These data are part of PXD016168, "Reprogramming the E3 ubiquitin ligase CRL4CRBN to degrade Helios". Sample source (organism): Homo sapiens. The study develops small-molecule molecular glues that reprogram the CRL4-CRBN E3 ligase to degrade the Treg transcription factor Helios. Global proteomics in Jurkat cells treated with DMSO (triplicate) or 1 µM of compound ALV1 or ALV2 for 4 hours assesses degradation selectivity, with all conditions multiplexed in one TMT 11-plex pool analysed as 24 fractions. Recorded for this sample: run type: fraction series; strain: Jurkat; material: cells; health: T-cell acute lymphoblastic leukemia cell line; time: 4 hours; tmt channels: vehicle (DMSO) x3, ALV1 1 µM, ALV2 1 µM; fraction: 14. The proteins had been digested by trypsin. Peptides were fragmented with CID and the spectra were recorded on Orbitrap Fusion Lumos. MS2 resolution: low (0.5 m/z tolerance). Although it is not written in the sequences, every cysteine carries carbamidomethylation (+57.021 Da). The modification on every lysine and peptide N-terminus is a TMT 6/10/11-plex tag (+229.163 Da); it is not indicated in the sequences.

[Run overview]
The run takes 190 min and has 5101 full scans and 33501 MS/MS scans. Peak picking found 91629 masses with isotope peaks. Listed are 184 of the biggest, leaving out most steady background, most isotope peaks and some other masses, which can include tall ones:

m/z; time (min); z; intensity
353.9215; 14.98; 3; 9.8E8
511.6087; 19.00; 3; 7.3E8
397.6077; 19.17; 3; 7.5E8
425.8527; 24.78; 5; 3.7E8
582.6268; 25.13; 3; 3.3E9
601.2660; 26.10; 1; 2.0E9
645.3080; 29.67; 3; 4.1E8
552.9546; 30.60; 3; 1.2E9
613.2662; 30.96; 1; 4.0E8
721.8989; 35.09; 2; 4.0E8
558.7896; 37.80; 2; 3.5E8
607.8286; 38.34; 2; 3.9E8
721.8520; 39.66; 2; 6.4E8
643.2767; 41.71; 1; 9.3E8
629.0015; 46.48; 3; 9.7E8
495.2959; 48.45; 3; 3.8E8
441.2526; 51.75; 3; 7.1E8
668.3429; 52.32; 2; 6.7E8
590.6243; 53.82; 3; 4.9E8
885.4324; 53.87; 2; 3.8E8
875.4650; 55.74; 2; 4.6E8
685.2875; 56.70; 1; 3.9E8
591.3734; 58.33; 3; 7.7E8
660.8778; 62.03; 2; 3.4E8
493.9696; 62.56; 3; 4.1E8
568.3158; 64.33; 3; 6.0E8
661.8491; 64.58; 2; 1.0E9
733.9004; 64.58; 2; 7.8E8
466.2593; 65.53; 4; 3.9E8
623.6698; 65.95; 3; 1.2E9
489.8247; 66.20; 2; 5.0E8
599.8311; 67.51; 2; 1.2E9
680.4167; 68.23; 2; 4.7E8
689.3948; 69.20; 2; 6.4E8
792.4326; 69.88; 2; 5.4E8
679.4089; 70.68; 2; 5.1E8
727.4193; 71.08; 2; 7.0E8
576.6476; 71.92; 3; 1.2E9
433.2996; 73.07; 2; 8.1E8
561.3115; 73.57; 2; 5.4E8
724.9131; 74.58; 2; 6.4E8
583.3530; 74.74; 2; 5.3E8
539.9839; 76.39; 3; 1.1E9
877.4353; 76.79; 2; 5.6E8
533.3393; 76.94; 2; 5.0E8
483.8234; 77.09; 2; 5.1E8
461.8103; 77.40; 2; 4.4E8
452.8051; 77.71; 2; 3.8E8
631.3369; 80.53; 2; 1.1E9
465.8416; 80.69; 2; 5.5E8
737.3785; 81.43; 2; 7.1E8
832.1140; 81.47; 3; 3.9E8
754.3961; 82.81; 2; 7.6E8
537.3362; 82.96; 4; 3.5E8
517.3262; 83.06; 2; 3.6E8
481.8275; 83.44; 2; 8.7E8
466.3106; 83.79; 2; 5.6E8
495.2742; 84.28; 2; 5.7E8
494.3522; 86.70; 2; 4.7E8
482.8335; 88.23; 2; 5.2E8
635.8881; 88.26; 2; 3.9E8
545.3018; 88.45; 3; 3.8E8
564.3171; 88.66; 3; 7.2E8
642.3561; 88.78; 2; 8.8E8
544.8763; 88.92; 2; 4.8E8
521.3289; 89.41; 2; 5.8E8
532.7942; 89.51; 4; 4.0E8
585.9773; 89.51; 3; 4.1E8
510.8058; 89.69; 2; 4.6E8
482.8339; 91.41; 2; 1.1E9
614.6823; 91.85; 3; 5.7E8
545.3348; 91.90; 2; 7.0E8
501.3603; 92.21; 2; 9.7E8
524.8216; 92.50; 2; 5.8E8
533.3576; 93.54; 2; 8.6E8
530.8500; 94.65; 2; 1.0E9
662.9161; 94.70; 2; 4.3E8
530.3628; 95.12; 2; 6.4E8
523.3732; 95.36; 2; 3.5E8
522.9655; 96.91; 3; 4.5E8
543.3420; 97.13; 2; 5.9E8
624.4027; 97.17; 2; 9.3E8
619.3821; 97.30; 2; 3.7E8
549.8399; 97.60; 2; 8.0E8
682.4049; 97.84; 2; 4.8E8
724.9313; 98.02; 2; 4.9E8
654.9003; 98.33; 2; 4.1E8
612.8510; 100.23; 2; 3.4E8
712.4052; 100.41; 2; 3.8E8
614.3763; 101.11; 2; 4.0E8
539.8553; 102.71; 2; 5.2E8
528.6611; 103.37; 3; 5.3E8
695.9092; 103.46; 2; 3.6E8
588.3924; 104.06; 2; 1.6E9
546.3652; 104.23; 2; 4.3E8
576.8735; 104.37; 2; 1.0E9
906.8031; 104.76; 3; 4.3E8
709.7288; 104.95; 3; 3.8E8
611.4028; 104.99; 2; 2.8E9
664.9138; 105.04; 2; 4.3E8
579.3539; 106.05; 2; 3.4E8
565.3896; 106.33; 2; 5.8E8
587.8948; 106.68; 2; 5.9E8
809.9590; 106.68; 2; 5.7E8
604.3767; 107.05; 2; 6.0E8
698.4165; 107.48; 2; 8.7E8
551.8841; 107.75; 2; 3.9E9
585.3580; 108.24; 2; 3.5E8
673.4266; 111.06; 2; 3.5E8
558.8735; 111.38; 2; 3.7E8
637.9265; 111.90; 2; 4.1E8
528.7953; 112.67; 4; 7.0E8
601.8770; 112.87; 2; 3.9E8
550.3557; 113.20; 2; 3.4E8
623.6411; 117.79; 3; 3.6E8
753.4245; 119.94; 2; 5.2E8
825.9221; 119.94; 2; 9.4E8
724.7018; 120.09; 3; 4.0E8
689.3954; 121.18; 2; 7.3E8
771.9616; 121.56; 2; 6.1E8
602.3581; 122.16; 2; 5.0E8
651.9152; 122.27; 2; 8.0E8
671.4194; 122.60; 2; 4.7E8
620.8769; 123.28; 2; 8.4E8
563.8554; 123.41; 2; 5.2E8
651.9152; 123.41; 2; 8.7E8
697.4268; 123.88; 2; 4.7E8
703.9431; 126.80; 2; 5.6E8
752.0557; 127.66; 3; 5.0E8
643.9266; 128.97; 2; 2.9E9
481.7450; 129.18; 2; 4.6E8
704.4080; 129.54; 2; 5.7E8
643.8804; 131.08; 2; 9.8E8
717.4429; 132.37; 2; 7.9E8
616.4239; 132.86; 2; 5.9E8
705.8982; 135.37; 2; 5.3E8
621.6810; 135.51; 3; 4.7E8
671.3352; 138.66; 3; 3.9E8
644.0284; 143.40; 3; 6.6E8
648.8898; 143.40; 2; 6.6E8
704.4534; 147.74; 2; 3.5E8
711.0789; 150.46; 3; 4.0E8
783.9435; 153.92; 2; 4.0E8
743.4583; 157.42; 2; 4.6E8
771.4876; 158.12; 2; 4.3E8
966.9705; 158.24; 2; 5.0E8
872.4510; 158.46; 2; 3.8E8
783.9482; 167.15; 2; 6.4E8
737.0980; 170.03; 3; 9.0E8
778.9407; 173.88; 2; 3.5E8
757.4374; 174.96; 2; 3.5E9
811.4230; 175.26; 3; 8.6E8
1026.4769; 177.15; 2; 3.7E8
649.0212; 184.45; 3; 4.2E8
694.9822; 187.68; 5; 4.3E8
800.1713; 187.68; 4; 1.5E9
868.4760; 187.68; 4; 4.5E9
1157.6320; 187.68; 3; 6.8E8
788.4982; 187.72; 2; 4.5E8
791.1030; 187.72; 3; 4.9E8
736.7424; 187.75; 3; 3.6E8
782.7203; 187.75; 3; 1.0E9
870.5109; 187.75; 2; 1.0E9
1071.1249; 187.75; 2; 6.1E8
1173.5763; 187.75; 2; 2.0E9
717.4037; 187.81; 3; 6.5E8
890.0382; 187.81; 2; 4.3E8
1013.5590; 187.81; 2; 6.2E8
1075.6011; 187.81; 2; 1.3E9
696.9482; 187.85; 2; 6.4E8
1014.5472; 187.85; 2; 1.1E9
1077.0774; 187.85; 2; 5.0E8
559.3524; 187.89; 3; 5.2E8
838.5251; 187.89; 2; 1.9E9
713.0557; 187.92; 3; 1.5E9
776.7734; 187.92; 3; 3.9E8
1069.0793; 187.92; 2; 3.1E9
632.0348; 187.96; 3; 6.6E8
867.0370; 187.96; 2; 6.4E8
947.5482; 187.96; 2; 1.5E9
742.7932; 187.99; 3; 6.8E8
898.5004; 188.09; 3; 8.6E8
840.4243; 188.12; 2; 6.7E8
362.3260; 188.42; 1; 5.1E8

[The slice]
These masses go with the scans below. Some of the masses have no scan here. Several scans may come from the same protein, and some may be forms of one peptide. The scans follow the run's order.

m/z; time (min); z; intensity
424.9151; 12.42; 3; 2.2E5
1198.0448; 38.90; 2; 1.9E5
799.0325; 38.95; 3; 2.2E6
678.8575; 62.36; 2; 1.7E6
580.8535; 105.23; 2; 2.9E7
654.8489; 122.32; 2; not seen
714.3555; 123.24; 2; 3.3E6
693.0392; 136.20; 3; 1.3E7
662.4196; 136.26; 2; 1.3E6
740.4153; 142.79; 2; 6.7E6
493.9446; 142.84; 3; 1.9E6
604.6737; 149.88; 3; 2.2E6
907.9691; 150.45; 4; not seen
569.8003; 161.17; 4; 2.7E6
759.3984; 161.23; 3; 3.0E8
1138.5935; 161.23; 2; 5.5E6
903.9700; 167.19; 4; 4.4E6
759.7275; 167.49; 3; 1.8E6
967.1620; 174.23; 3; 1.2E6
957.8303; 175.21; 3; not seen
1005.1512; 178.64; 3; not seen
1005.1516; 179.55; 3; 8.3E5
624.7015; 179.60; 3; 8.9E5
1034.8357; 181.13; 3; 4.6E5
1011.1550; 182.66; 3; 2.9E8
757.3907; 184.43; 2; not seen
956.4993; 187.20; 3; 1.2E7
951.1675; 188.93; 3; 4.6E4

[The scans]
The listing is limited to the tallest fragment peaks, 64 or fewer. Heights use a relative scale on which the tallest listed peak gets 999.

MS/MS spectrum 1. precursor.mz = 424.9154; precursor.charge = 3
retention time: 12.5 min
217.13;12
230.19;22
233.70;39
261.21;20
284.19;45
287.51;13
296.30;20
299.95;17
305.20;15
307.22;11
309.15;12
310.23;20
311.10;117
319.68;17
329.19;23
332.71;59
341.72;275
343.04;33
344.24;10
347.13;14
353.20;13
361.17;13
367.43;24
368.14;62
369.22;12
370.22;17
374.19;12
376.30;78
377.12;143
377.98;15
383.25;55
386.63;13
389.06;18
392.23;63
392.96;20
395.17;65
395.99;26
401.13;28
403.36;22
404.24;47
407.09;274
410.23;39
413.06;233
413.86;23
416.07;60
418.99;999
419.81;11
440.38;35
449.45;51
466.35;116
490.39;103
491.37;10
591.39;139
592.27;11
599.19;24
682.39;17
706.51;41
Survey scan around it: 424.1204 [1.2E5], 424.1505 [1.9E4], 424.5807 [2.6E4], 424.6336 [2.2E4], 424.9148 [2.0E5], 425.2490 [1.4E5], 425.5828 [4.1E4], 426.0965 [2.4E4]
Fragment annotation:
376.30 → y1
490.39 → y2
591.39 → y3
706.51 → y4
404.24 → y5(2+)
329.19 → b1
466.35 → b2
233.70 → b2(2+)
284.19 → b3(2+)
341.72 → b4(2+)
392.23 → b5(2+)
418.99 → p-18(3+)
491.37 → y2+i
592.27 → y3+i
Proposed sequence: VHTDTNK (confident)
From: Chloride intracellular channel protein 1 (CLIC1, O00299)

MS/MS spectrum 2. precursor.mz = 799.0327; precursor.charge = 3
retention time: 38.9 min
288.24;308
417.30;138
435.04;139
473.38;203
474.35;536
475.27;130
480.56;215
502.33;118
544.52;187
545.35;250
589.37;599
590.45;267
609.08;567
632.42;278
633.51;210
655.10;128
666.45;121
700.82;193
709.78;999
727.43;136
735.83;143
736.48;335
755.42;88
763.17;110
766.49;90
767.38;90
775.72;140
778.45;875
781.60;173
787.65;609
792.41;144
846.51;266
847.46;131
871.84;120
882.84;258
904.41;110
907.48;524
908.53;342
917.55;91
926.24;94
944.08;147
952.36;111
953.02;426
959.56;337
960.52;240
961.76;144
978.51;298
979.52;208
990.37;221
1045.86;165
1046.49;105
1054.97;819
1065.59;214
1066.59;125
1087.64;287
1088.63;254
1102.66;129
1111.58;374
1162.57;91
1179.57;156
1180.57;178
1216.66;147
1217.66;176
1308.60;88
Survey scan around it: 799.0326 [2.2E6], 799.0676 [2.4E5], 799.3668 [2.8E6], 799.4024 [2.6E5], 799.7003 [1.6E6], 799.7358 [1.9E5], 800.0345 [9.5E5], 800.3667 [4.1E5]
Fragment annotation:
288.24 → y2
417.30 → y3
474.35 → y4
545.35 → y5
632.42 → y6
792.41 → y7
907.48 → y8
978.51 → y9
1065.59 → y10
1179.57 → y11
1308.60 → y12
655.10 → y12(2+)
775.72 → y14(2+)
502.33 → b3
589.37 → b4
846.51 → b6
959.56 → b7
1087.64 → b8
1216.66 → b9
609.08 → b9(2+)
709.78 → b11(2+)
926.24 → b15(2+)
1162.57 → y11-17
475.27 → y4+i
847.46 → b6+i
908.53 → y8+i
979.52 → y9+i
1066.59 → y10+i
Proposed sequence: QGSSPCLQENSADCSAGELR (confident)
From: MRN complex-interacting protein (MRNIP, Q6NTE8)

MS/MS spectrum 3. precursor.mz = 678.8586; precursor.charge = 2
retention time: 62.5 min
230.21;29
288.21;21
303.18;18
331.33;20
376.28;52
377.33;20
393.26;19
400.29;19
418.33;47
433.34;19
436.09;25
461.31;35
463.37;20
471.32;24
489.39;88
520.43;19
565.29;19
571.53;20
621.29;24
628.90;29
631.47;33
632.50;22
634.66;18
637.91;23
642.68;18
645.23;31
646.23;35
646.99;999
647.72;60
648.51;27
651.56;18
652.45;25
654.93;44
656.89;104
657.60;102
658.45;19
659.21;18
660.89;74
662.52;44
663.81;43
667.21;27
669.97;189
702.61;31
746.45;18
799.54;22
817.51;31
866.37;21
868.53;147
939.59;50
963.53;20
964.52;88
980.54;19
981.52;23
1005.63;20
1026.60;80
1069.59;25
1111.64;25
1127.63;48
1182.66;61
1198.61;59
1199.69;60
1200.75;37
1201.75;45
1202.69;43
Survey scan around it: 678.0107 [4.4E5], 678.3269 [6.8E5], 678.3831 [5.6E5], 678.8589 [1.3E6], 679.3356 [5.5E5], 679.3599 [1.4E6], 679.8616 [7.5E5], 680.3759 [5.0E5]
Fragment annotation:
393.26 → y3
868.53 → y8
939.59 → y9
1026.60 → y10
331.33 → b1
418.33 → b2
489.39 → b3
817.51 → b7
964.52 → b8
1111.64 → b9
1182.66 → b10
376.28 → y3-17
400.29 → b2-18
471.32 → b3-18
799.54 → b7-18
669.97 → p-18(2+)
Proposed sequence: TSAPSGSFFAR (confident)
From: Growth arrest-specific protein 2 (GAS2, O43903)

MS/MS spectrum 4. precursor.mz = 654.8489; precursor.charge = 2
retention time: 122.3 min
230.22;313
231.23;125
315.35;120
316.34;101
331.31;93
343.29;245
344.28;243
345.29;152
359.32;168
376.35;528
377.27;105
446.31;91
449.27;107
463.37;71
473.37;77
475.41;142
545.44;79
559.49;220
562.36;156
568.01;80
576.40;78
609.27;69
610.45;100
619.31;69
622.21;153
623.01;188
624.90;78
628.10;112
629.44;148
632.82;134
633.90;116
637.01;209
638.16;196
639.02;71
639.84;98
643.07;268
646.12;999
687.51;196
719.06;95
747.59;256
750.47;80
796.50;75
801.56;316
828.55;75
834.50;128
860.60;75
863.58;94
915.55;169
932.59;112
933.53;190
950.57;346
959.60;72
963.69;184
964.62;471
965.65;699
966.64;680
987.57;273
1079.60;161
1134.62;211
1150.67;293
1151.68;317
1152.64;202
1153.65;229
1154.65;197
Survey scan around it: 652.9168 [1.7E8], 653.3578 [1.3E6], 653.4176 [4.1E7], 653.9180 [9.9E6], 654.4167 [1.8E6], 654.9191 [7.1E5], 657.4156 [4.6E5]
Fragment annotation:
750.47 → y5
863.58 → y6
950.57 → y7
359.32 → b1
446.31 → b2
559.49 → b3
687.51 → b4
801.56 → b5
987.57 → b6
1134.62 → b7
932.59 → y7-18
933.53 → y7-17
331.31 → a1
959.60 → a6
646.12 → p-18(2+)
Proposed sequence: ESLQNWFR (confident)
From: Zinc finger translocation-associated protein (ZFTA, C9JLR9)

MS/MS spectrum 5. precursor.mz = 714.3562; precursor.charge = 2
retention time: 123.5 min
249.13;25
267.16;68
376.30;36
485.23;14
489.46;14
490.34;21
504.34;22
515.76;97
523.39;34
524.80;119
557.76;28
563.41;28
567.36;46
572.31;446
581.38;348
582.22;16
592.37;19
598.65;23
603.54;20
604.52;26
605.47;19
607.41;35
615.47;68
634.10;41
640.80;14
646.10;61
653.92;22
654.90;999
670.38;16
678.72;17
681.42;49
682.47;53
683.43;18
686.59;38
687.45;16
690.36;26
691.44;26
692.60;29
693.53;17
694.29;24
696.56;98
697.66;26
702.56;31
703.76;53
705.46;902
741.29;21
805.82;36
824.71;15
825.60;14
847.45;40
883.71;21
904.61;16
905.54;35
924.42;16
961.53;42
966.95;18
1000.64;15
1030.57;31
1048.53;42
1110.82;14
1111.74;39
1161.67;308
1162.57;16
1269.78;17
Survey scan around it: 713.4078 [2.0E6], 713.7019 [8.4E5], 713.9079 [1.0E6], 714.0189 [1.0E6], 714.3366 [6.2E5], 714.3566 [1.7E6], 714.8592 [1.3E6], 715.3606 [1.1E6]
Fragment annotation:
267.16 → y2
581.38 → y5
847.45 → b5
961.53 → b6
1048.53 → b7
1161.67 → b8
249.13 → y2-18
563.41 → y5-18
1030.57 → b7-18
690.36 → a4
705.46 → p-18(2+)
582.22 → y5+i
1162.57 → b8+i
Proposed sequence: SQCLENSLFT (confident)
From: Beta-glucuronidase (GUSB, P08236)

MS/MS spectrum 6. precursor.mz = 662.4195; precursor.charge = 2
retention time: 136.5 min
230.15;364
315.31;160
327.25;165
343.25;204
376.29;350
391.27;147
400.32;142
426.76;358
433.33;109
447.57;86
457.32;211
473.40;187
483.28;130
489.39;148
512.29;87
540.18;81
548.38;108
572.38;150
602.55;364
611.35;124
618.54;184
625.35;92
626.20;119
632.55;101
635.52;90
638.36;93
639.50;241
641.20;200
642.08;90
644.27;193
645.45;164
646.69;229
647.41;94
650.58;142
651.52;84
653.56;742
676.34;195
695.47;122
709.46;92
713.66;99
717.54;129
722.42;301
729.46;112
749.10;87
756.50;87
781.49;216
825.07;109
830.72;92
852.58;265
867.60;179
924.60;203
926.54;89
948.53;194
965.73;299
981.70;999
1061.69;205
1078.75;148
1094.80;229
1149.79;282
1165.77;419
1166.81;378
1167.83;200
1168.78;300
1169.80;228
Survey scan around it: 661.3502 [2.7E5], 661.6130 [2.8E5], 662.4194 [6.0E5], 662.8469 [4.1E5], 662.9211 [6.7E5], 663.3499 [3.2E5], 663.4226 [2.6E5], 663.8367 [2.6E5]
Fragment annotation:
867.60 → y8
924.60 → y9
981.70 → y10
343.25 → b1
400.32 → b2
457.32 → b3
781.49 → b6
852.58 → b7
965.73 → b8
1078.75 → b9
1149.79 → b10
635.52 → b5-18
948.53 → b8-17
1061.69 → b9-17
315.31 → a1
Proposed sequence: LGGPVQALIAR (confident)
From: Zinc finger translocation-associated protein (ZFTA, C9JLR9)

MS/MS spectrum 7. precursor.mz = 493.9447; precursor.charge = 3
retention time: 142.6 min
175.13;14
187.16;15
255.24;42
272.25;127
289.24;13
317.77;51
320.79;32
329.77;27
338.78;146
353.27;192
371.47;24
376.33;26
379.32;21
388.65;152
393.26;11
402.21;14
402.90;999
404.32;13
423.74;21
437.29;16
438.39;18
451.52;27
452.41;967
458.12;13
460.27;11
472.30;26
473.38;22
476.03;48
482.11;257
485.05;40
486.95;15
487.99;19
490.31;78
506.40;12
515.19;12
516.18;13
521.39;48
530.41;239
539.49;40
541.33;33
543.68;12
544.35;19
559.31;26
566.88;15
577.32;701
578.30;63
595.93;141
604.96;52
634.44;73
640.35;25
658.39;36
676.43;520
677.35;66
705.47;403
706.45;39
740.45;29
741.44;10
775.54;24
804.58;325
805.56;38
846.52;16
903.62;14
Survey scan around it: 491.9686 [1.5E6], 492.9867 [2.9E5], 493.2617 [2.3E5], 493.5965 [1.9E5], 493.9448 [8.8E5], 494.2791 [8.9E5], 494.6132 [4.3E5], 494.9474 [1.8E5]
Fragment annotation:
272.25 → y2
490.31 → y4
577.32 → y5
676.43 → y6
338.78 → y6(2+)
775.54 → y7
388.65 → y7(2+)
846.52 → y8
423.74 → y8(2+)
634.44 → b3
705.47 → b4
353.27 → b4(2+)
804.58 → b5
402.90 → b5(2+)
903.62 → b6
452.41 → b6(2+)
539.49 → b8(2+)
604.96 → b9(2+)
255.24 → y2-17
472.30 → y4-18
559.31 → y5-18
658.39 → y6-18
329.77 → y6-18(2+)
530.41 → b8-18(2+)
595.93 → b9-18(2+)
578.30 → y5+i
677.35 → y6+i
706.45 → b4+i
805.56 → b5+i
Proposed sequence: YLQAVVSSMPR (confident)
From: Myotubularin-related protein 5 (SBF1, O95248)

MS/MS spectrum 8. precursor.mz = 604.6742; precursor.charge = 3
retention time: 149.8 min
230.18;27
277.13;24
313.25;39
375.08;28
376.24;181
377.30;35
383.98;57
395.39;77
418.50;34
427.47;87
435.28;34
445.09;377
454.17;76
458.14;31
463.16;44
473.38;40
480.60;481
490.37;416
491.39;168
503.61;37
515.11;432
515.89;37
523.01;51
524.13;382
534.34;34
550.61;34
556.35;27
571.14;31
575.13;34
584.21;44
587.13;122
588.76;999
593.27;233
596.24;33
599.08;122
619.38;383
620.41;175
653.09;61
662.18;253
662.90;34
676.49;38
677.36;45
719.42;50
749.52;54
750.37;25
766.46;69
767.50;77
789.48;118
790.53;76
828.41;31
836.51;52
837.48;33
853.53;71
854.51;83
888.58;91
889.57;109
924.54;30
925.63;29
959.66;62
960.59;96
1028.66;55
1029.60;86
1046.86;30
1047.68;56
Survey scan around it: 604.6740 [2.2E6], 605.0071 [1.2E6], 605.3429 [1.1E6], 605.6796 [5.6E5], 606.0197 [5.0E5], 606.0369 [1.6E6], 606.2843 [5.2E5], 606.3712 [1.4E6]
Fragment annotation:
376.24 → y1
490.37 → y2
619.38 → y3
766.46 → y4
853.53 → y5
427.47 → y5(2+)
924.54 → y6
676.49 → b4
789.48 → b5
888.58 → b6
445.09 → b6(2+)
959.66 → b7
480.60 → b7(2+)
524.13 → b8(2+)
662.18 → b10(2+)
836.51 → y5-17
1029.60 → b8-17
515.11 → b8-18(2+)
599.08 → p-18(3+)
377.30 → y1+i
491.39 → y2+i
620.41 → y3+i
790.53 → b5+i
837.48 → y5-17+i
Proposed sequence: NNAFIVASFENK (confident)
From: Protein BTG3 (BTG3, Q14201)

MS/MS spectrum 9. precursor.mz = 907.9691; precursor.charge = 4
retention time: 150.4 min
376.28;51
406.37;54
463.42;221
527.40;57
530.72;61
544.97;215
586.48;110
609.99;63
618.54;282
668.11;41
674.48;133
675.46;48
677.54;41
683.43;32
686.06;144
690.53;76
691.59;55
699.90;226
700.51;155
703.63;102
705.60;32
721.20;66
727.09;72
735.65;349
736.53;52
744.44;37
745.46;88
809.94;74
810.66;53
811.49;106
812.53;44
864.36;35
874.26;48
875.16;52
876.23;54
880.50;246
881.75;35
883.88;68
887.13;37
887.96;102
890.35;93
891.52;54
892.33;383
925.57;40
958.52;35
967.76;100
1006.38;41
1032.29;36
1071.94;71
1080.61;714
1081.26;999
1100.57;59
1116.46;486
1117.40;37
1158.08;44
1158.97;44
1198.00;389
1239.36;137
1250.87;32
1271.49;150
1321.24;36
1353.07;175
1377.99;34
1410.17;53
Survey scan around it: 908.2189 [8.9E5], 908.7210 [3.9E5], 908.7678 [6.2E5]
Fragment annotation:
376.28 → y1
690.53 → y4
1250.87 → y9
967.76 → y15(2+)
1032.29 → y16(2+)
1080.61 → y17(2+)
1116.46 → y18(2+)
1198.00 → y19(2+)
1271.49 → y20(2+)
1353.07 → y21(2+)
527.40 → b3
674.48 → b4
811.49 → b5
406.37 → b5(2+)
925.57 → b6
463.42 → b6(2+)
544.97 → b7(2+)
618.54 → b8(2+)
699.90 → b9(2+)
735.65 → b10(2+)
880.50 → b20(3+)
586.48 → y3-17
675.46 → b4+i
812.53 → b5+i
Proposed sequence: TPVFHNYM[+15.9949]YAPEDAEVLRPYSNVSNLK (confident)
From: Myotubularin-related protein 5 (SBF1, O95248)

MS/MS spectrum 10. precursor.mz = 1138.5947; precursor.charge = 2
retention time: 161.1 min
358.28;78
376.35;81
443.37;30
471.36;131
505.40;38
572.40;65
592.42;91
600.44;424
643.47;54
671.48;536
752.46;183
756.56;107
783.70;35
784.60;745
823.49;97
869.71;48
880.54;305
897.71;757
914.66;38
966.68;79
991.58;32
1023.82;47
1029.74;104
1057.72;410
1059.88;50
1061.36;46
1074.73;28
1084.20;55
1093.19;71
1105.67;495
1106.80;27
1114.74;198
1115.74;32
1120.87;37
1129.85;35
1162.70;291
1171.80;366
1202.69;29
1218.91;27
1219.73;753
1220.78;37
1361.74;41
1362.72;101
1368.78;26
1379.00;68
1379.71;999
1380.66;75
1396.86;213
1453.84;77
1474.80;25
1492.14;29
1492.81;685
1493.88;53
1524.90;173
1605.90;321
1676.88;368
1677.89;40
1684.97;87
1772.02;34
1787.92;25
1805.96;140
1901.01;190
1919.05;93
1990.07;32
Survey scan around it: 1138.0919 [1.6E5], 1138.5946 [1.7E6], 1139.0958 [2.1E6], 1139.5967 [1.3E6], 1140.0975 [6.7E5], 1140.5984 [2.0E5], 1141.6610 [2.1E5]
Fragment annotation:
376.35 → y1
505.40 → y2
592.42 → y3
752.46 → y4
823.49 → y5
880.54 → y6
1105.67 → y8
1162.70 → y9
1219.73 → y10
1379.71 → y11
1492.81 → y12
1605.90 → y13
1676.88 → y14
1805.96 → y15
1919.05 → y16
1990.07 → y17
471.36 → b3
600.44 → b4
671.48 → b5
784.60 → b6
897.71 → b7
1057.72 → b8
1114.74 → b9
1171.80 → b10
1396.86 → b12
1453.84 → b13
1524.90 → b14
1684.97 → b15
1772.02 → b16
1901.01 → b17
991.58 → y7-17
1202.69 → y10-17
1361.74 → y11-18
1362.72 → y11-17
1474.80 → y12-18
1787.92 → y15-18
443.37 → a3
572.40 → a4
643.47 → a5
756.56 → a6
869.71 → a7
1029.74 → a8
1368.78 → a12
1129.85 → p-18(2+)
1106.80 → y8+i
1115.74 → b9+i
1220.78 → y10+i
1380.66 → y11+i
1493.88 → y12+i
1677.89 → y14+i
Proposed sequence: GALEALLCGGPQGACSEK (confident)
From: Marginal zone B- and B1-cell-specific protein (MZB1, Q8WU39)

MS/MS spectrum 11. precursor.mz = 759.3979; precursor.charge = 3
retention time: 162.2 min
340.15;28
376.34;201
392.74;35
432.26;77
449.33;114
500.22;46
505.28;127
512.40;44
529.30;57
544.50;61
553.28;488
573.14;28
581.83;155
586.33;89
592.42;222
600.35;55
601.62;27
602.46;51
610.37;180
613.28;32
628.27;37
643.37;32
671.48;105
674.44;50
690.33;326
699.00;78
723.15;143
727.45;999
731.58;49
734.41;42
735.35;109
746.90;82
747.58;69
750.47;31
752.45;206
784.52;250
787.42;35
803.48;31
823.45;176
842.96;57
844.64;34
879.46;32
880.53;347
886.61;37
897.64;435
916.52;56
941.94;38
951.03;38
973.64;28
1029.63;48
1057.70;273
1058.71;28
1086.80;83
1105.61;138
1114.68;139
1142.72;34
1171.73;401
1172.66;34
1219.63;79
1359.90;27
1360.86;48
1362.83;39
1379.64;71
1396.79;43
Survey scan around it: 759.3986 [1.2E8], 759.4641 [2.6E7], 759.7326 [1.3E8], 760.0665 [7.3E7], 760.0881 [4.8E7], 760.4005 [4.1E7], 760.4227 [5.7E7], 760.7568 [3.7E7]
Same neutral mass as scan 10, at another charge. The peaks in common include scan 10's y2, y3, y4, y5, y6, y8, y10 and y11.
Fragment annotation:
376.34 → y1
505.28 → y2
592.42 → y3
752.45 → y4
823.45 → y5
880.53 → y6
1105.61 → y8
553.28 → y8(2+)
581.83 → y9(2+)
1219.63 → y10
610.37 → y10(2+)
1379.64 → y11
690.33 → y11(2+)
746.90 → y12(2+)
803.48 → y13(2+)
600.35 → b4
671.48 → b5
784.52 → b6
897.64 → b7
449.33 → b7(2+)
1057.70 → b8
1114.68 → b9
1171.73 → b10
586.33 → b10(2+)
1396.79 → b12
699.00 → b12(2+)
727.45 → b13(2+)
842.96 → b15(2+)
886.61 → b16(2+)
734.41 → y4-18
735.35 → y4-17
1029.63 → a8
1058.71 → b8+i
1172.66 → b10+i
Proposed sequence: GALEALLCGGPQGACSEK (confident)
From: Marginal zone B- and B1-cell-specific protein (MZB1, Q8WU39)

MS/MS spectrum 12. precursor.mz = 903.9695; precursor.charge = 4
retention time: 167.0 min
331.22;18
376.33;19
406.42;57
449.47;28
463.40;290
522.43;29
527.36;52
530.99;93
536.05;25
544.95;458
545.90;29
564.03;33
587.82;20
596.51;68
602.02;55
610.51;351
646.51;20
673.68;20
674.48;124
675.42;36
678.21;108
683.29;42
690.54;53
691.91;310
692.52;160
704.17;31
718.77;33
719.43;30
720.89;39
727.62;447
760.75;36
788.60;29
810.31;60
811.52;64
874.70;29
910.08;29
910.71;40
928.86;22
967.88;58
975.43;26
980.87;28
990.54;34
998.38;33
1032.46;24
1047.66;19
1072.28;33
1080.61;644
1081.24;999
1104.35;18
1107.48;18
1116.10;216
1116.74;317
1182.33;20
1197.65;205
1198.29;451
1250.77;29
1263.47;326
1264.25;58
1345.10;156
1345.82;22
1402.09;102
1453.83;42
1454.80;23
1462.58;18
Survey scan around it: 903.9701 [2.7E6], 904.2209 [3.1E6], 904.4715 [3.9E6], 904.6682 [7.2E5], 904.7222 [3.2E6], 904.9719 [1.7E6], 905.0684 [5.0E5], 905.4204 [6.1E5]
Compared with scan 9, this peptide measures about 16.00 Da lighter. Shared peaks include that scan's b7(2+), y1, y4, y9, y15(2+), y17(2+), y18(2+) and y19(2+). Moved by the same mass, divided by the ion's charge: that scan's b8(2+) to 610.51, b9(2+) to 691.91, b10(2+) to 727.62, y20(2+) to 1263.47, y21(2+) to 1345.10.
Fragment annotation:
376.33 → y1
690.54 → y4
990.54 → y7
1250.77 → y9
874.70 → y13(2+)
910.08 → y14(2+)
967.88 → y15(2+)
1080.61 → y17(2+)
720.89 → y17(3+)
1116.10 → y18(2+)
1197.65 → y19(2+)
1263.47 → y20(2+)
1345.10 → y21(2+)
1402.09 → y22(2+)
331.22 → b1
527.36 → b3
674.48 → b4
811.52 → b5
406.42 → b5(2+)
463.40 → b6(2+)
544.95 → b7(2+)
610.51 → b8(2+)
691.91 → b9(2+)
727.62 → b10(2+)
1182.33 → b18(2+)
675.42 → b4+i
Proposed sequence: TPVFHNYMYAPEDAEVLRPYSNVSNLK (confident)
From: Myotubularin-related protein 5 (SBF1, O95248)

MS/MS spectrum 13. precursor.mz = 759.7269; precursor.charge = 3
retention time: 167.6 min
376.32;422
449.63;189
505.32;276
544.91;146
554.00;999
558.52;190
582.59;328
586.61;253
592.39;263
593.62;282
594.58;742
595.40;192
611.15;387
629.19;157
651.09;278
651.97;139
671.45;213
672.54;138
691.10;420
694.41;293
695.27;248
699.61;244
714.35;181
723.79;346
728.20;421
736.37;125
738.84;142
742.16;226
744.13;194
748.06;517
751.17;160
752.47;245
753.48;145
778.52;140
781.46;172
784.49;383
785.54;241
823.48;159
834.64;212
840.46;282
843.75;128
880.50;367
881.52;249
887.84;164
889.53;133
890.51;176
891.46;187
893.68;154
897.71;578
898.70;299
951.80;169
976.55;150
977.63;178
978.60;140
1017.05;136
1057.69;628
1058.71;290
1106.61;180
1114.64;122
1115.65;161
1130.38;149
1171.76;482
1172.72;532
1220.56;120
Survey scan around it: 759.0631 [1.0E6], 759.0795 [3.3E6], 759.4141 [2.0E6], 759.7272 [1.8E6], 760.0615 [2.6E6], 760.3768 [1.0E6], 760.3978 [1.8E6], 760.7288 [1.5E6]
Compared with scan 10, this peptide measures about 0.98 Da heavier. The peaks in common include that scan's b9, b10, y1, y2, y3, y4, y5 and y6.
Fragment annotation:
376.32 → y1
505.32 → y2
592.39 → y3
752.47 → y4
823.48 → y5
880.50 → y6
1106.61 → y8
554.00 → y8(2+)
582.59 → y9(2+)
1220.56 → y10
611.15 → y10(2+)
691.10 → y11(2+)
671.45 → b5
784.49 → b6
897.71 → b7
1057.69 → b8
1114.64 → b9
1171.76 → b10
586.61 → b10(2+)
699.61 → b12(2+)
728.20 → b13(2+)
843.75 → b15(2+)
834.64 → b15-18(2+)
753.48 → y4+i
785.54 → b6+i
881.52 → y6+i
898.70 → b7+i
1058.71 → b8+i
Proposed sequence: GALEALLCGGPQ[+0.9840]GACSEK (probable)
From: Marginal zone B- and B1-cell-specific protein (MZB1, Q8WU39)

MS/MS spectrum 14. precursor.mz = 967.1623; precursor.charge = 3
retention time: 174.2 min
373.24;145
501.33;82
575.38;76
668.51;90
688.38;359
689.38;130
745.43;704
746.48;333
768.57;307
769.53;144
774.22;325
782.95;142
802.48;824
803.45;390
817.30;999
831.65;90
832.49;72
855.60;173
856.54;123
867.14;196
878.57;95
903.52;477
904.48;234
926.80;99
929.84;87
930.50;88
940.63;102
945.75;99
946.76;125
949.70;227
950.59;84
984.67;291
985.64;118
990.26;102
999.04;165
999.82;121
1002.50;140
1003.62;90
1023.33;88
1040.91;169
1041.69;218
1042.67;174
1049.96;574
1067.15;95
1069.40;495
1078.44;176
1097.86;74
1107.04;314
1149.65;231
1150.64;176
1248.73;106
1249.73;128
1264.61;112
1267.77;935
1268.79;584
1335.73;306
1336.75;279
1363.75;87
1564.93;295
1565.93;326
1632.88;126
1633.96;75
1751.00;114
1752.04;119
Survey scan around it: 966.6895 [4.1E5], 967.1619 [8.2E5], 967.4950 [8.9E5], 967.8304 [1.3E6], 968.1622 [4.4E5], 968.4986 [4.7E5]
Fragment annotation:
373.24 → y3
688.38 → y5
745.43 → y6
802.48 → y7
903.52 → y8
1002.50 → y9
1149.65 → y10
575.38 → y10(2+)
1248.73 → y11
1335.73 → y12
668.51 → y12(2+)
1632.88 → y15
817.30 → y15(2+)
929.84 → y17(2+)
1023.33 → y19(2+)
501.33 → b3
855.60 → b7
984.67 → b8
1041.69 → b9
1267.77 → b11
1564.93 → b14
782.95 → b14(2+)
1751.00 → b16
999.04 → b18(2+)
1049.96 → b19(2+)
1078.44 → b20(2+)
1107.04 → b21(2+)
1264.61 → b23(2+)
1249.73 → b11-18
774.22 → b14-18(2+)
867.14 → b16-18(2+)
940.63 → b17-18(2+)
990.26 → b18-18(2+)
1040.91 → b19-18(2+)
1069.40 → b20-18(2+)
1097.86 → b21-18(2+)
768.57 → b6 or y14(2+)
949.70 → b17(2+) or y18-18(2+)
689.38 → y5+i
746.48 → y6+i
803.45 → y7+i
856.54 → b7+i
904.48 → y8+i
985.64 → b8+i
1003.62 → y9+i
1042.67 → b9+i
1150.64 → y10+i
1268.79 → b11+i
1336.75 → y12+i
1565.93 → b14+i
1752.04 → b16+i
Proposed sequence: LTGPGLSEGPEPSISVM[+15.9949]VTGGPW[+31.9898]PTR (probable)
From: Marginal zone B- and B1-cell-specific protein (MZB1, Q8WU39)

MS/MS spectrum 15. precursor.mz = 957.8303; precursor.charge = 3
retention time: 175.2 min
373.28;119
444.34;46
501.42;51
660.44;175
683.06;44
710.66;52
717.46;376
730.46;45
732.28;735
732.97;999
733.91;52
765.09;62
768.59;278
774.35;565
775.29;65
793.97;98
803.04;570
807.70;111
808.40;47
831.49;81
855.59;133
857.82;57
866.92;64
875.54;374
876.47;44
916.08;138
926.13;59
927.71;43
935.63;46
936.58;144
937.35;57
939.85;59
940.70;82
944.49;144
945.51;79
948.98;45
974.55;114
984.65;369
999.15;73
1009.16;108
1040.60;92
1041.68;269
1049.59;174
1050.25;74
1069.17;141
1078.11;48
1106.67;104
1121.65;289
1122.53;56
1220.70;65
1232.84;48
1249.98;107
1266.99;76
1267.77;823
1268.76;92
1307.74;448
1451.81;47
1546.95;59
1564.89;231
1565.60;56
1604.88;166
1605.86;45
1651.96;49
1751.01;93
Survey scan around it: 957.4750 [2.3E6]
Relative to scan 14, this peptide measures about 28.00 Da lighter. The peaks in common include that scan's b11, b14, b16, b18(2+), b19(2+), b20(2+), b21(2+) and y3. Moved by the same mass: that scan's y5 to 660.44, y6 to 717.46, y7 to 774.35, y8 to 875.54, y9 to 974.55.
Fragment annotation:
373.28 → y3
660.44 → y5
717.46 → y6
774.35 → y7
875.54 → y8
974.55 → y9
1121.65 → y10
1220.70 → y11
1307.74 → y12
1604.88 → y15
803.04 → y15(2+)
916.08 → y17(2+)
944.49 → y18(2+)
1009.16 → y19(2+)
444.34 → b2
501.42 → b3
768.59 → b6
855.59 → b7
984.65 → b8
1041.68 → b9
1267.77 → b11
1451.81 → b13
1564.89 → b14
1651.96 → b15
1751.01 → b16
999.15 → b18(2+)
1049.59 → b19(2+)
1078.11 → b20(2+)
1106.67 → b21(2+)
793.97 → y15-18(2+)
935.63 → y18-18(2+)
1546.95 → b14-18
940.70 → b17-18(2+)
1040.60 → b19-18(2+)
1069.17 → b20-18(2+)
775.29 → y7+i
876.47 → y8+i
1122.53 → y10+i
1268.76 → b11+i
1605.86 → y15+i
Proposed sequence: LTGPGLSEGPEPSISVM[+15.9949]VTGGPW[+3.9949]PTR (probable)
From: Marginal zone B- and B1-cell-specific protein (MZB1, Q8WU39)

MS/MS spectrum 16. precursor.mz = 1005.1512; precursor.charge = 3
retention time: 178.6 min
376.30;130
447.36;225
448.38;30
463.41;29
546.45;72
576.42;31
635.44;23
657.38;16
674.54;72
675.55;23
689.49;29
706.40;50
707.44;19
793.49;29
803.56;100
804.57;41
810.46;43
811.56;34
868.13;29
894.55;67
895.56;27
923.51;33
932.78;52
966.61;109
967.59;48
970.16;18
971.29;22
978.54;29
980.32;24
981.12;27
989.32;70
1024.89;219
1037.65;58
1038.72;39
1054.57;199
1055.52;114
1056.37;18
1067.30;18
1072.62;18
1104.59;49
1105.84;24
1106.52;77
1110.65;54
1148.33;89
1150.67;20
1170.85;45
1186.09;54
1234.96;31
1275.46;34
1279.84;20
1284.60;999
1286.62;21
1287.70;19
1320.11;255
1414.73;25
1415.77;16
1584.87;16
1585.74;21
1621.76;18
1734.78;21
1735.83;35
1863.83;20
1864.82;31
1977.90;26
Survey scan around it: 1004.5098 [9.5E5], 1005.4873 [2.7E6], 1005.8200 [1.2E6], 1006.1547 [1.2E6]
Fragment annotation:
376.30 → y1
447.36 → y2
546.45 → y3
674.54 → y4
803.56 → y5
966.61 → y6
1037.65 → y7
1150.67 → y8
1279.84 → y9
635.44 → b3
706.40 → b4
793.49 → b5
894.55 → b6
1054.57 → b7
1621.76 → b12
1734.78 → b13
868.13 → b13(2+)
1863.83 → b14
1024.89 → b16(2+)
448.38 → y2+i
675.55 → y4+i
707.44 → b4+i
804.57 → y5+i
895.56 → b6+i
967.59 → y6+i
1038.72 → y7+i
1055.52 → b7+i
Proposed sequence: EEFASTCPDD[-18.0106]EEIELAYEQVAK (unlikely); else EEFASTCPD[-18.0106]DEEIELAYEQVAK (unlikely); else EEFASTCPDDEE[-18.0106]IELAYEQVAK (unlikely); else EEFASTCPDDE[-18.0106]EIELAYEQVAK (unlikely)
The peaks do not settle the modification site.
From: Chloride intracellular channel protein 1 (CLIC1, O00299)

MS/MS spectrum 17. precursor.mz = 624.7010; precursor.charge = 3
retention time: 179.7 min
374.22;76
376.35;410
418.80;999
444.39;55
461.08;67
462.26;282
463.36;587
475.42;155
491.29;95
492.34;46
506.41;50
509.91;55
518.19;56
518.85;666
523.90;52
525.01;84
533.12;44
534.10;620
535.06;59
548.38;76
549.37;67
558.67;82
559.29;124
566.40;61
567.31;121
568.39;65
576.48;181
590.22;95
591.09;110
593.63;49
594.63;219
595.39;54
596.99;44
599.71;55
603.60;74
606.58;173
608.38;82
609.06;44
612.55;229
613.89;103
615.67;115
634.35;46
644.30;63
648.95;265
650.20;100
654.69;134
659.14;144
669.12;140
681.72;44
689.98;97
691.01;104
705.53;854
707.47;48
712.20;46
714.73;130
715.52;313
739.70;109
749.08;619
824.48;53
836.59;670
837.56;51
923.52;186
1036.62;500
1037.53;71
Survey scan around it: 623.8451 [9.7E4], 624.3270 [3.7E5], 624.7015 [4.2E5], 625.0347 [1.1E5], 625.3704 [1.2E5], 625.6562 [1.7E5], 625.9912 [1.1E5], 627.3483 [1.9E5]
Fragment annotation:
376.35 → y1
463.36 → y2
576.48 → y3
836.59 → y5
418.80 → y5(2+)
475.42 → y6(2+)
525.01 → y7(2+)
596.99 → y9(2+)
506.41 → b2
824.48 → b6
923.52 → b7
462.26 → b7(2+)
1036.62 → b8
518.85 → b8(2+)
567.31 → b9(2+)
648.95 → b10(2+)
705.53 → b11(2+)
749.08 → b12(2+)
509.91 → b8-18(2+)
837.56 → y5+i
1037.53 → b8+i
Proposed sequence: YLSSSGVLPYLSK (confident)
From: Iron-responsive element-binding protein 2 (IREB2, P48200)

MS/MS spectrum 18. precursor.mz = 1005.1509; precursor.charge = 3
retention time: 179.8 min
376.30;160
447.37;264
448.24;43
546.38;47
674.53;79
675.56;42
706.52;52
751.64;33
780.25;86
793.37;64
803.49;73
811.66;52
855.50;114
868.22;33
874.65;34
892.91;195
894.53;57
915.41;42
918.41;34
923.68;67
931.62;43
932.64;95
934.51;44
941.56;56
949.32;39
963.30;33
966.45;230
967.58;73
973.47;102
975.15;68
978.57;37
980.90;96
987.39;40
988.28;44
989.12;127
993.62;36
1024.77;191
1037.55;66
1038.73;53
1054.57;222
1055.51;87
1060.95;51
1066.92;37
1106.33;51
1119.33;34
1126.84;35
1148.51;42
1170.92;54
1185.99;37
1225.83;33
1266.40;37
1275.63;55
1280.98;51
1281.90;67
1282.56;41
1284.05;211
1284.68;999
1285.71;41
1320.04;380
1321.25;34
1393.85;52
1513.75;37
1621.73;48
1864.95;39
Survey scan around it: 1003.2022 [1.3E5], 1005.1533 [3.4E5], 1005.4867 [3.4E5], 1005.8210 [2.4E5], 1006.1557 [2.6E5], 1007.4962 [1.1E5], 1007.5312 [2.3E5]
Fragment annotation:
376.30 → y1
447.37 → y2
546.38 → y3
674.53 → y4
803.49 → y5
966.45 → y6
1037.55 → y7
874.65 → y13(2+)
980.90 → y15(2+)
706.52 → b4
793.37 → b5
894.53 → b6
1054.57 → b7
1266.40 → b9
1621.73 → b12
989.12 → b15(2+)
1024.77 → b16(2+)
1284.05 → b20(2+)
1320.04 → b21(2+)
448.24 → y2+i
675.56 → y4+i
967.58 → y6+i
1038.73 → y7+i
1055.51 → b7+i
Proposed sequence: EEFASTCPDD[-18.0106]EEIELAYEQVAK (possible); else EEFASTCPDDEE[-18.0106]IELAYEQVAK (unlikely); else EEFASTCPDDE[-18.0106]EIELAYEQVAK (unlikely); else EEFASTCPD[-18.0106]DEEIELAYEQVAK (unlikely)
The peaks do not settle the modification site.
From: Chloride intracellular channel protein 1 (CLIC1, O00299)

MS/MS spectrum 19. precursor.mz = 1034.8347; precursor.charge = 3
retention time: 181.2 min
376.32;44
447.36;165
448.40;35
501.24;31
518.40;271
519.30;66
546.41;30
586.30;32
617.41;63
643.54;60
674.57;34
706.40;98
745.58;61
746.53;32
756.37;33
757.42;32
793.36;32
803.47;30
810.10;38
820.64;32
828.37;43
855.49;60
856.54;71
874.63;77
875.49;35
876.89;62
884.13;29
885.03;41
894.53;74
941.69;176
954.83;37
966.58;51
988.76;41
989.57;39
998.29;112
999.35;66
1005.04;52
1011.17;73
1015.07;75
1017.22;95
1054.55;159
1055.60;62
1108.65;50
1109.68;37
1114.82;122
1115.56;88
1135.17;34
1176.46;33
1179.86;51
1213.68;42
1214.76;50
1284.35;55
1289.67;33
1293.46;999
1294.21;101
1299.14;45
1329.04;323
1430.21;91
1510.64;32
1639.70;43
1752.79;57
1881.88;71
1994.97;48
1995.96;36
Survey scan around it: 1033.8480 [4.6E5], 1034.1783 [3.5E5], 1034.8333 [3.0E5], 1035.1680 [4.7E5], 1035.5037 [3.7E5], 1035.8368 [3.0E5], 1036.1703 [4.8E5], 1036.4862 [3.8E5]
Fragment annotation:
447.36 → y2
518.40 → y3
745.58 → y5
874.63 → y6
1108.65 → y8
706.40 → b4
793.36 → b5
894.53 → b6
1054.55 → b7
1510.64 → b11
1639.70 → b12
820.64 → b12(2+)
1752.79 → b13
876.89 → b13(2+)
1881.88 → b14
941.69 → b14(2+)
1994.97 → b15
998.29 → b15(2+)
1114.82 → b17(2+)
1293.46 → b20(2+)
1329.04 → b21(2+)
856.54 → y6-18
448.40 → y2+i
519.30 → y3+i
746.53 → y5+i
875.49 → y6+i
1055.60 → b7+i
1109.68 → y8+i
1995.96 → b15+i
Proposed sequence: EEFASTCPDDEEIELAYEQVAKA (confident)
From: Chloride intracellular channel protein 1 (CLIC1, O00299)

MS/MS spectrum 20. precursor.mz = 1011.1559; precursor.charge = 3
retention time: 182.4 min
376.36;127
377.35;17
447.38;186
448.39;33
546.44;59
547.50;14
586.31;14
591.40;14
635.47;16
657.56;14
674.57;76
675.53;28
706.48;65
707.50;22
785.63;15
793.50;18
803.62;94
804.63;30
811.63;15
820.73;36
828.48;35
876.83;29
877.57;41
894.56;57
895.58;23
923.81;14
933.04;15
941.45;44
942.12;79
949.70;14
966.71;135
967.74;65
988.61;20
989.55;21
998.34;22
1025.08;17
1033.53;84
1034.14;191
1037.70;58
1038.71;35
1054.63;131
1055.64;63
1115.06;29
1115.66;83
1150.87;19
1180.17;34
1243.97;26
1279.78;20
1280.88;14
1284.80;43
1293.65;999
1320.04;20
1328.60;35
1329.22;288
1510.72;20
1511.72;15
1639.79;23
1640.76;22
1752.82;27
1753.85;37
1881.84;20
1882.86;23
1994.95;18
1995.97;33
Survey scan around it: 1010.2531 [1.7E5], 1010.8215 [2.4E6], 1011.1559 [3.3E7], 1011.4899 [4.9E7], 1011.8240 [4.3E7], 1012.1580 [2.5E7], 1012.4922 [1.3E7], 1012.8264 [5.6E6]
Compared with scan 19, this peptide measures about 71.04 Da lighter. Shared peaks include scan 19's b11, b12, b12(2+), b13, b14, b15, b15(2+) and b17(2+). Moved by the same mass: scan 19's y2 to 376.36 (y1 here), y3 to 447.38 (y2 here), y5 to 674.57 (y4 here), y6 to 803.62 (y5 here), y8 to 1037.70 (y7 here).
Fragment annotation:
376.36 → y1
447.38 → y2
546.44 → y3
674.57 → y4
803.62 → y5
966.71 → y6
1037.70 → y7
1279.78 → y9
635.47 → b3
706.48 → b4
793.50 → b5
894.56 → b6
1054.63 → b7
1510.72 → b11
1639.79 → b12
820.73 → b12(2+)
1752.82 → b13
1881.84 → b14
1994.95 → b15
998.34 → b15(2+)
1033.53 → b16(2+)
1115.06 → b17(2+)
377.35 → y1+i
448.39 → y2+i
547.50 → y3+i
675.53 → y4+i
707.50 → b4+i
804.63 → y5+i
895.58 → b6+i
967.74 → y6+i
1038.71 → y7+i
1055.64 → b7+i
1280.88 → y9+i
1511.72 → b11+i
1640.76 → b12+i
1753.85 → b13+i
1882.86 → b14+i
Proposed sequence: EEFASTCPDDEEIELAYEQVAK (confident)
From: Chloride intracellular channel protein 1 (CLIC1, O00299)

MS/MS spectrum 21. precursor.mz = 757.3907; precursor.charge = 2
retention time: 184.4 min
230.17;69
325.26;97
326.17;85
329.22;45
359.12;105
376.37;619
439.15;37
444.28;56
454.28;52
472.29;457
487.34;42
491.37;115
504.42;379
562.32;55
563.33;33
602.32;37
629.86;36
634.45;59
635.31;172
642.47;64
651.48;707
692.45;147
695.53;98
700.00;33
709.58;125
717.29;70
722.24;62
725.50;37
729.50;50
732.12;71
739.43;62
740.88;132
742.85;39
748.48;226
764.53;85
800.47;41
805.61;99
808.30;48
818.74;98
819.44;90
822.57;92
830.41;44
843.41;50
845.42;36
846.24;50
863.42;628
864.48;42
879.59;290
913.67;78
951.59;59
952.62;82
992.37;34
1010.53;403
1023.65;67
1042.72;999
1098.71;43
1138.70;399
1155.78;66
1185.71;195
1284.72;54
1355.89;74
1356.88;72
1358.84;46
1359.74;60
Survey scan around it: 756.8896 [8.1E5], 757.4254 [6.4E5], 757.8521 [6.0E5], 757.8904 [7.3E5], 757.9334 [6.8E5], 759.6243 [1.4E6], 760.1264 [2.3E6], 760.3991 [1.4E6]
Fragment annotation:
376.37 → y1
504.42 → y2
635.31 → y3
863.42 → y5
651.48 → b3
879.59 → b5
1010.53 → b6
1138.70 → b7
487.34 → y2-17
634.45 → b3-17
864.48 → y5+i
Proposed sequence: FCNPMMQK (probable)
From: Adenylate cyclase type 10 (ADCY10, Q96PN6)

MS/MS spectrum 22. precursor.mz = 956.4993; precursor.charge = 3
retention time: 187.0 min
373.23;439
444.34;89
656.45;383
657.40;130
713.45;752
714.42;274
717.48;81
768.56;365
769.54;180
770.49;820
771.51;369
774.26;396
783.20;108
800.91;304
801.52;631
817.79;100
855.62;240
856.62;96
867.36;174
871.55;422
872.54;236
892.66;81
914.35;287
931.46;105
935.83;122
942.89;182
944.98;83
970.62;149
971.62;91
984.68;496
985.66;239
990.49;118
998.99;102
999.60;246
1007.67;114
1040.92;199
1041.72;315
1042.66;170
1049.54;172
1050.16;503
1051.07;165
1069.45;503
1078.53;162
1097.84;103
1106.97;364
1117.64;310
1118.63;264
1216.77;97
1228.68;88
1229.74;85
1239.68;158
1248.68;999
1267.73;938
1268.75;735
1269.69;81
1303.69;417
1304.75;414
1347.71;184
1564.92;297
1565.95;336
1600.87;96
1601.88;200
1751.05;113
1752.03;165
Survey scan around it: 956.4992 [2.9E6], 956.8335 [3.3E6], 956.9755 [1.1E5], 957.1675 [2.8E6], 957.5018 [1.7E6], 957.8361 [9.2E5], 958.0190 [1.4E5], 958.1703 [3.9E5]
Against scan 15, this peptide measures about 3.99 Da lighter. Recurring here: scan 15's b8, b9, b11, b14, b16, b19(2+), b20(2+) and y3. Shifted by that mass: scan 15's y5 to 656.45, y6 to 713.45, y7 to 770.49, y8 to 871.55, y9 to 970.62.
Fragment annotation:
373.23 → y3
656.45 → y5
713.45 → y6
770.49 → y7
871.55 → y8
970.62 → y9
1117.64 → y10
1216.77 → y11
1303.69 → y12
1600.87 → y15
800.91 → y15(2+)
914.35 → y17(2+)
942.89 → y18(2+)
444.34 → b2
768.56 → b6
855.62 → b7
984.68 → b8
1041.72 → b9
1267.73 → b11
1564.92 → b14
783.20 → b14(2+)
1751.05 → b16
1049.54 → b19(2+)
1078.53 → b20(2+)
717.48 → b13-18(2+)
774.26 → b14-18(2+)
817.79 → b15-18(2+)
1097.84 → b21-18(2+)
1106.97 → b21(2+) or y21(2+)
657.40 → y5+i
714.42 → y6+i
769.54 → b6+i
771.51 → y7+i
856.62 → b7+i
872.54 → y8+i
971.62 → y9+i
985.66 → b8+i
1042.66 → b9+i
1118.63 → y10+i
1268.75 → b11+i
1304.75 → y12+i
1565.95 → b14+i
Proposed sequence: LTGPGLSEGPEPSISVM[+15.9949]VTGGPWPTR (confident)
From: Marginal zone B- and B1-cell-specific protein (MZB1, Q8WU39)

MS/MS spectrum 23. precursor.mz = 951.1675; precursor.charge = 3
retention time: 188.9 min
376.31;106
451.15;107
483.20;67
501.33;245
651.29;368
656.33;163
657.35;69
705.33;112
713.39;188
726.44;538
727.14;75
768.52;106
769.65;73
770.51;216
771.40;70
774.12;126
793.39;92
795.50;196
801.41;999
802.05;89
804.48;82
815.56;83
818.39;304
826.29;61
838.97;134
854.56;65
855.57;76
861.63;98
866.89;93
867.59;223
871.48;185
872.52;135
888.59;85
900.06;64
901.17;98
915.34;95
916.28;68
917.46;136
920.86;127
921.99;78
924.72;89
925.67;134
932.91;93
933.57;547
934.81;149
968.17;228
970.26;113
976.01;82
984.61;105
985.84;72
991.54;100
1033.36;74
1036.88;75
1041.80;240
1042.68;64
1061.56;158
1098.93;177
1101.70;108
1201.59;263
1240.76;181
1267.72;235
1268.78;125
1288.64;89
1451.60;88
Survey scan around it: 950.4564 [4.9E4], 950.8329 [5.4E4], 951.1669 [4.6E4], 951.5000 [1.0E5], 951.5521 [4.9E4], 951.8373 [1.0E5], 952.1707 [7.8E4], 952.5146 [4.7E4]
Relative to scan 22, the neutral mass is about 16.00 Da lighter. Shared peaks include scan 22's b6, b7, b8, b11, y5, y6, y7 and y8. Shifted by that mass, divided by the ion's charge: that scan's b19(2+) to 1041.80, y10 to 1101.70, y15(2+) to 793.39.
Fragment annotation:
656.33 → y5
713.39 → y6
770.51 → y7
871.48 → y8
1101.70 → y10
793.39 → y15(2+)
501.33 → b3
768.52 → b6
855.57 → b7
984.61 → b8
1267.72 → b11
726.44 → b13(2+)
1041.80 → b19(2+)
1288.64 → b24(2+)
854.56 → y8-17
925.67 → y18-18(2+)
774.12 → b14-18(2+)
1098.93 → b21(2+) or y21(2+)
657.35 → y5+i
771.40 → y7+i
1268.78 → b11+i
Proposed sequence: LTGPGLSEGPEPSISVMVTGGPWPTR (confident)
From: Marginal zone B- and B1-cell-specific protein (MZB1, Q8WU39)

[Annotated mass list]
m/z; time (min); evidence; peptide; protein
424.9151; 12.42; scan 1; VHTDTNK; CLIC1
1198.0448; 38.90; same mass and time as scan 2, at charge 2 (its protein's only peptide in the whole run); QGSSPCLQENSADCSAGELR; MRNIP (rests on one peptide)
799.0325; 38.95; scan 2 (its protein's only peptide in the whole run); QGSSPCLQENSADCSAGELR; MRNIP (rests on one peptide)
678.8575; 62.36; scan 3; TSAPSGSFFAR; GAS2
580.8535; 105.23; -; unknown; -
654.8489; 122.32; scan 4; ESLQNWFR; ZFTA
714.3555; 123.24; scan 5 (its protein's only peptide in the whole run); SQCLENSLFT; GUSB (rests on one peptide)
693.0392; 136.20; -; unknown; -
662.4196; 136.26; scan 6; LGGPVQALIAR; ZFTA
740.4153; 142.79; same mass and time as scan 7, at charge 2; YLQAVVSSMPR; SBF1
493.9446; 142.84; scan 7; YLQAVVSSMPR; SBF1
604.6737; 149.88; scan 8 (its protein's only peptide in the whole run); NNAFIVASFENK; BTG3 (rests on one peptide)
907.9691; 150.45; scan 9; TPVFHNYM[+15.9949]YAPEDAEVLRPYSNVSNLK; SBF1
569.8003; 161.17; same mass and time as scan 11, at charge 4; GALEALLCGGPQGACSEK; MZB1
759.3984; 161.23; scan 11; GALEALLCGGPQGACSEK; MZB1
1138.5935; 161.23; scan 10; GALEALLCGGPQGACSEK; MZB1
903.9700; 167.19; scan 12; TPVFHNYMYAPEDAEVLRPYSNVSNLK; SBF1
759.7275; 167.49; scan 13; GALEALLCGGPQ[+0.9840]GACSEK; MZB1
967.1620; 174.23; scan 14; LTGPGLSEGPEPSISVM[+15.9949]VTGGPW[+31.9898]PTR; MZB1
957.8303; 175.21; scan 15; LTGPGLSEGPEPSISVM[+15.9949]VTGGPW[+3.9949]PTR; MZB1
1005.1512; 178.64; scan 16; EEFASTCPDD[-18.0106]EEIELAYEQVAK (site uncertain); CLIC1
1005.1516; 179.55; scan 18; EEFASTCPDD[-18.0106]EEIELAYEQVAK (site uncertain); CLIC1
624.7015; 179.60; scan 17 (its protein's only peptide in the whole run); YLSSSGVLPYLSK; IREB2 (rests on one peptide)
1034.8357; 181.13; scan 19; EEFASTCPDDEEIELAYEQVAKA; CLIC1
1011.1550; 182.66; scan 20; EEFASTCPDDEEIELAYEQVAK; CLIC1
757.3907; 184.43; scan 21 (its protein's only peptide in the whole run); FCNPMMQK; ADCY10 (rests on one peptide)
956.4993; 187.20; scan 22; LTGPGLSEGPEPSISVM[+15.9949]VTGGPWPTR; MZB1
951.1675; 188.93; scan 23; LTGPGLSEGPEPSISVMVTGGPWPTR; MZB1

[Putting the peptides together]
- Scans 1, 16, 18, 19 and 20: 3 peptides of Chloride intracellular channel protein 1 (CLIC1, O00299). These scans cover residues 73-79 and 217-239 of its 241 residues.
- Scans 4 and 6: 2 peptides of Zinc finger translocation-associated protein (ZFTA, C9JLR9). These scans cover residues 262-269 and 468-478 of its 678 residues.
- Scans 7, 9 and 12: 2 peptides of Myotubularin-related protein 5 (SBF1, O95248). These scans cover residues 1245-1255 and 1565-1591 of its 1868 residues.
- Scans 10, 11, 13, 14, 15, 22 and 23: 2 peptides of Marginal zone B- and B1-cell-specific protein (MZB1, Q8WU39). These scans cover residues 113-138 and 164-181 of its 189 residues.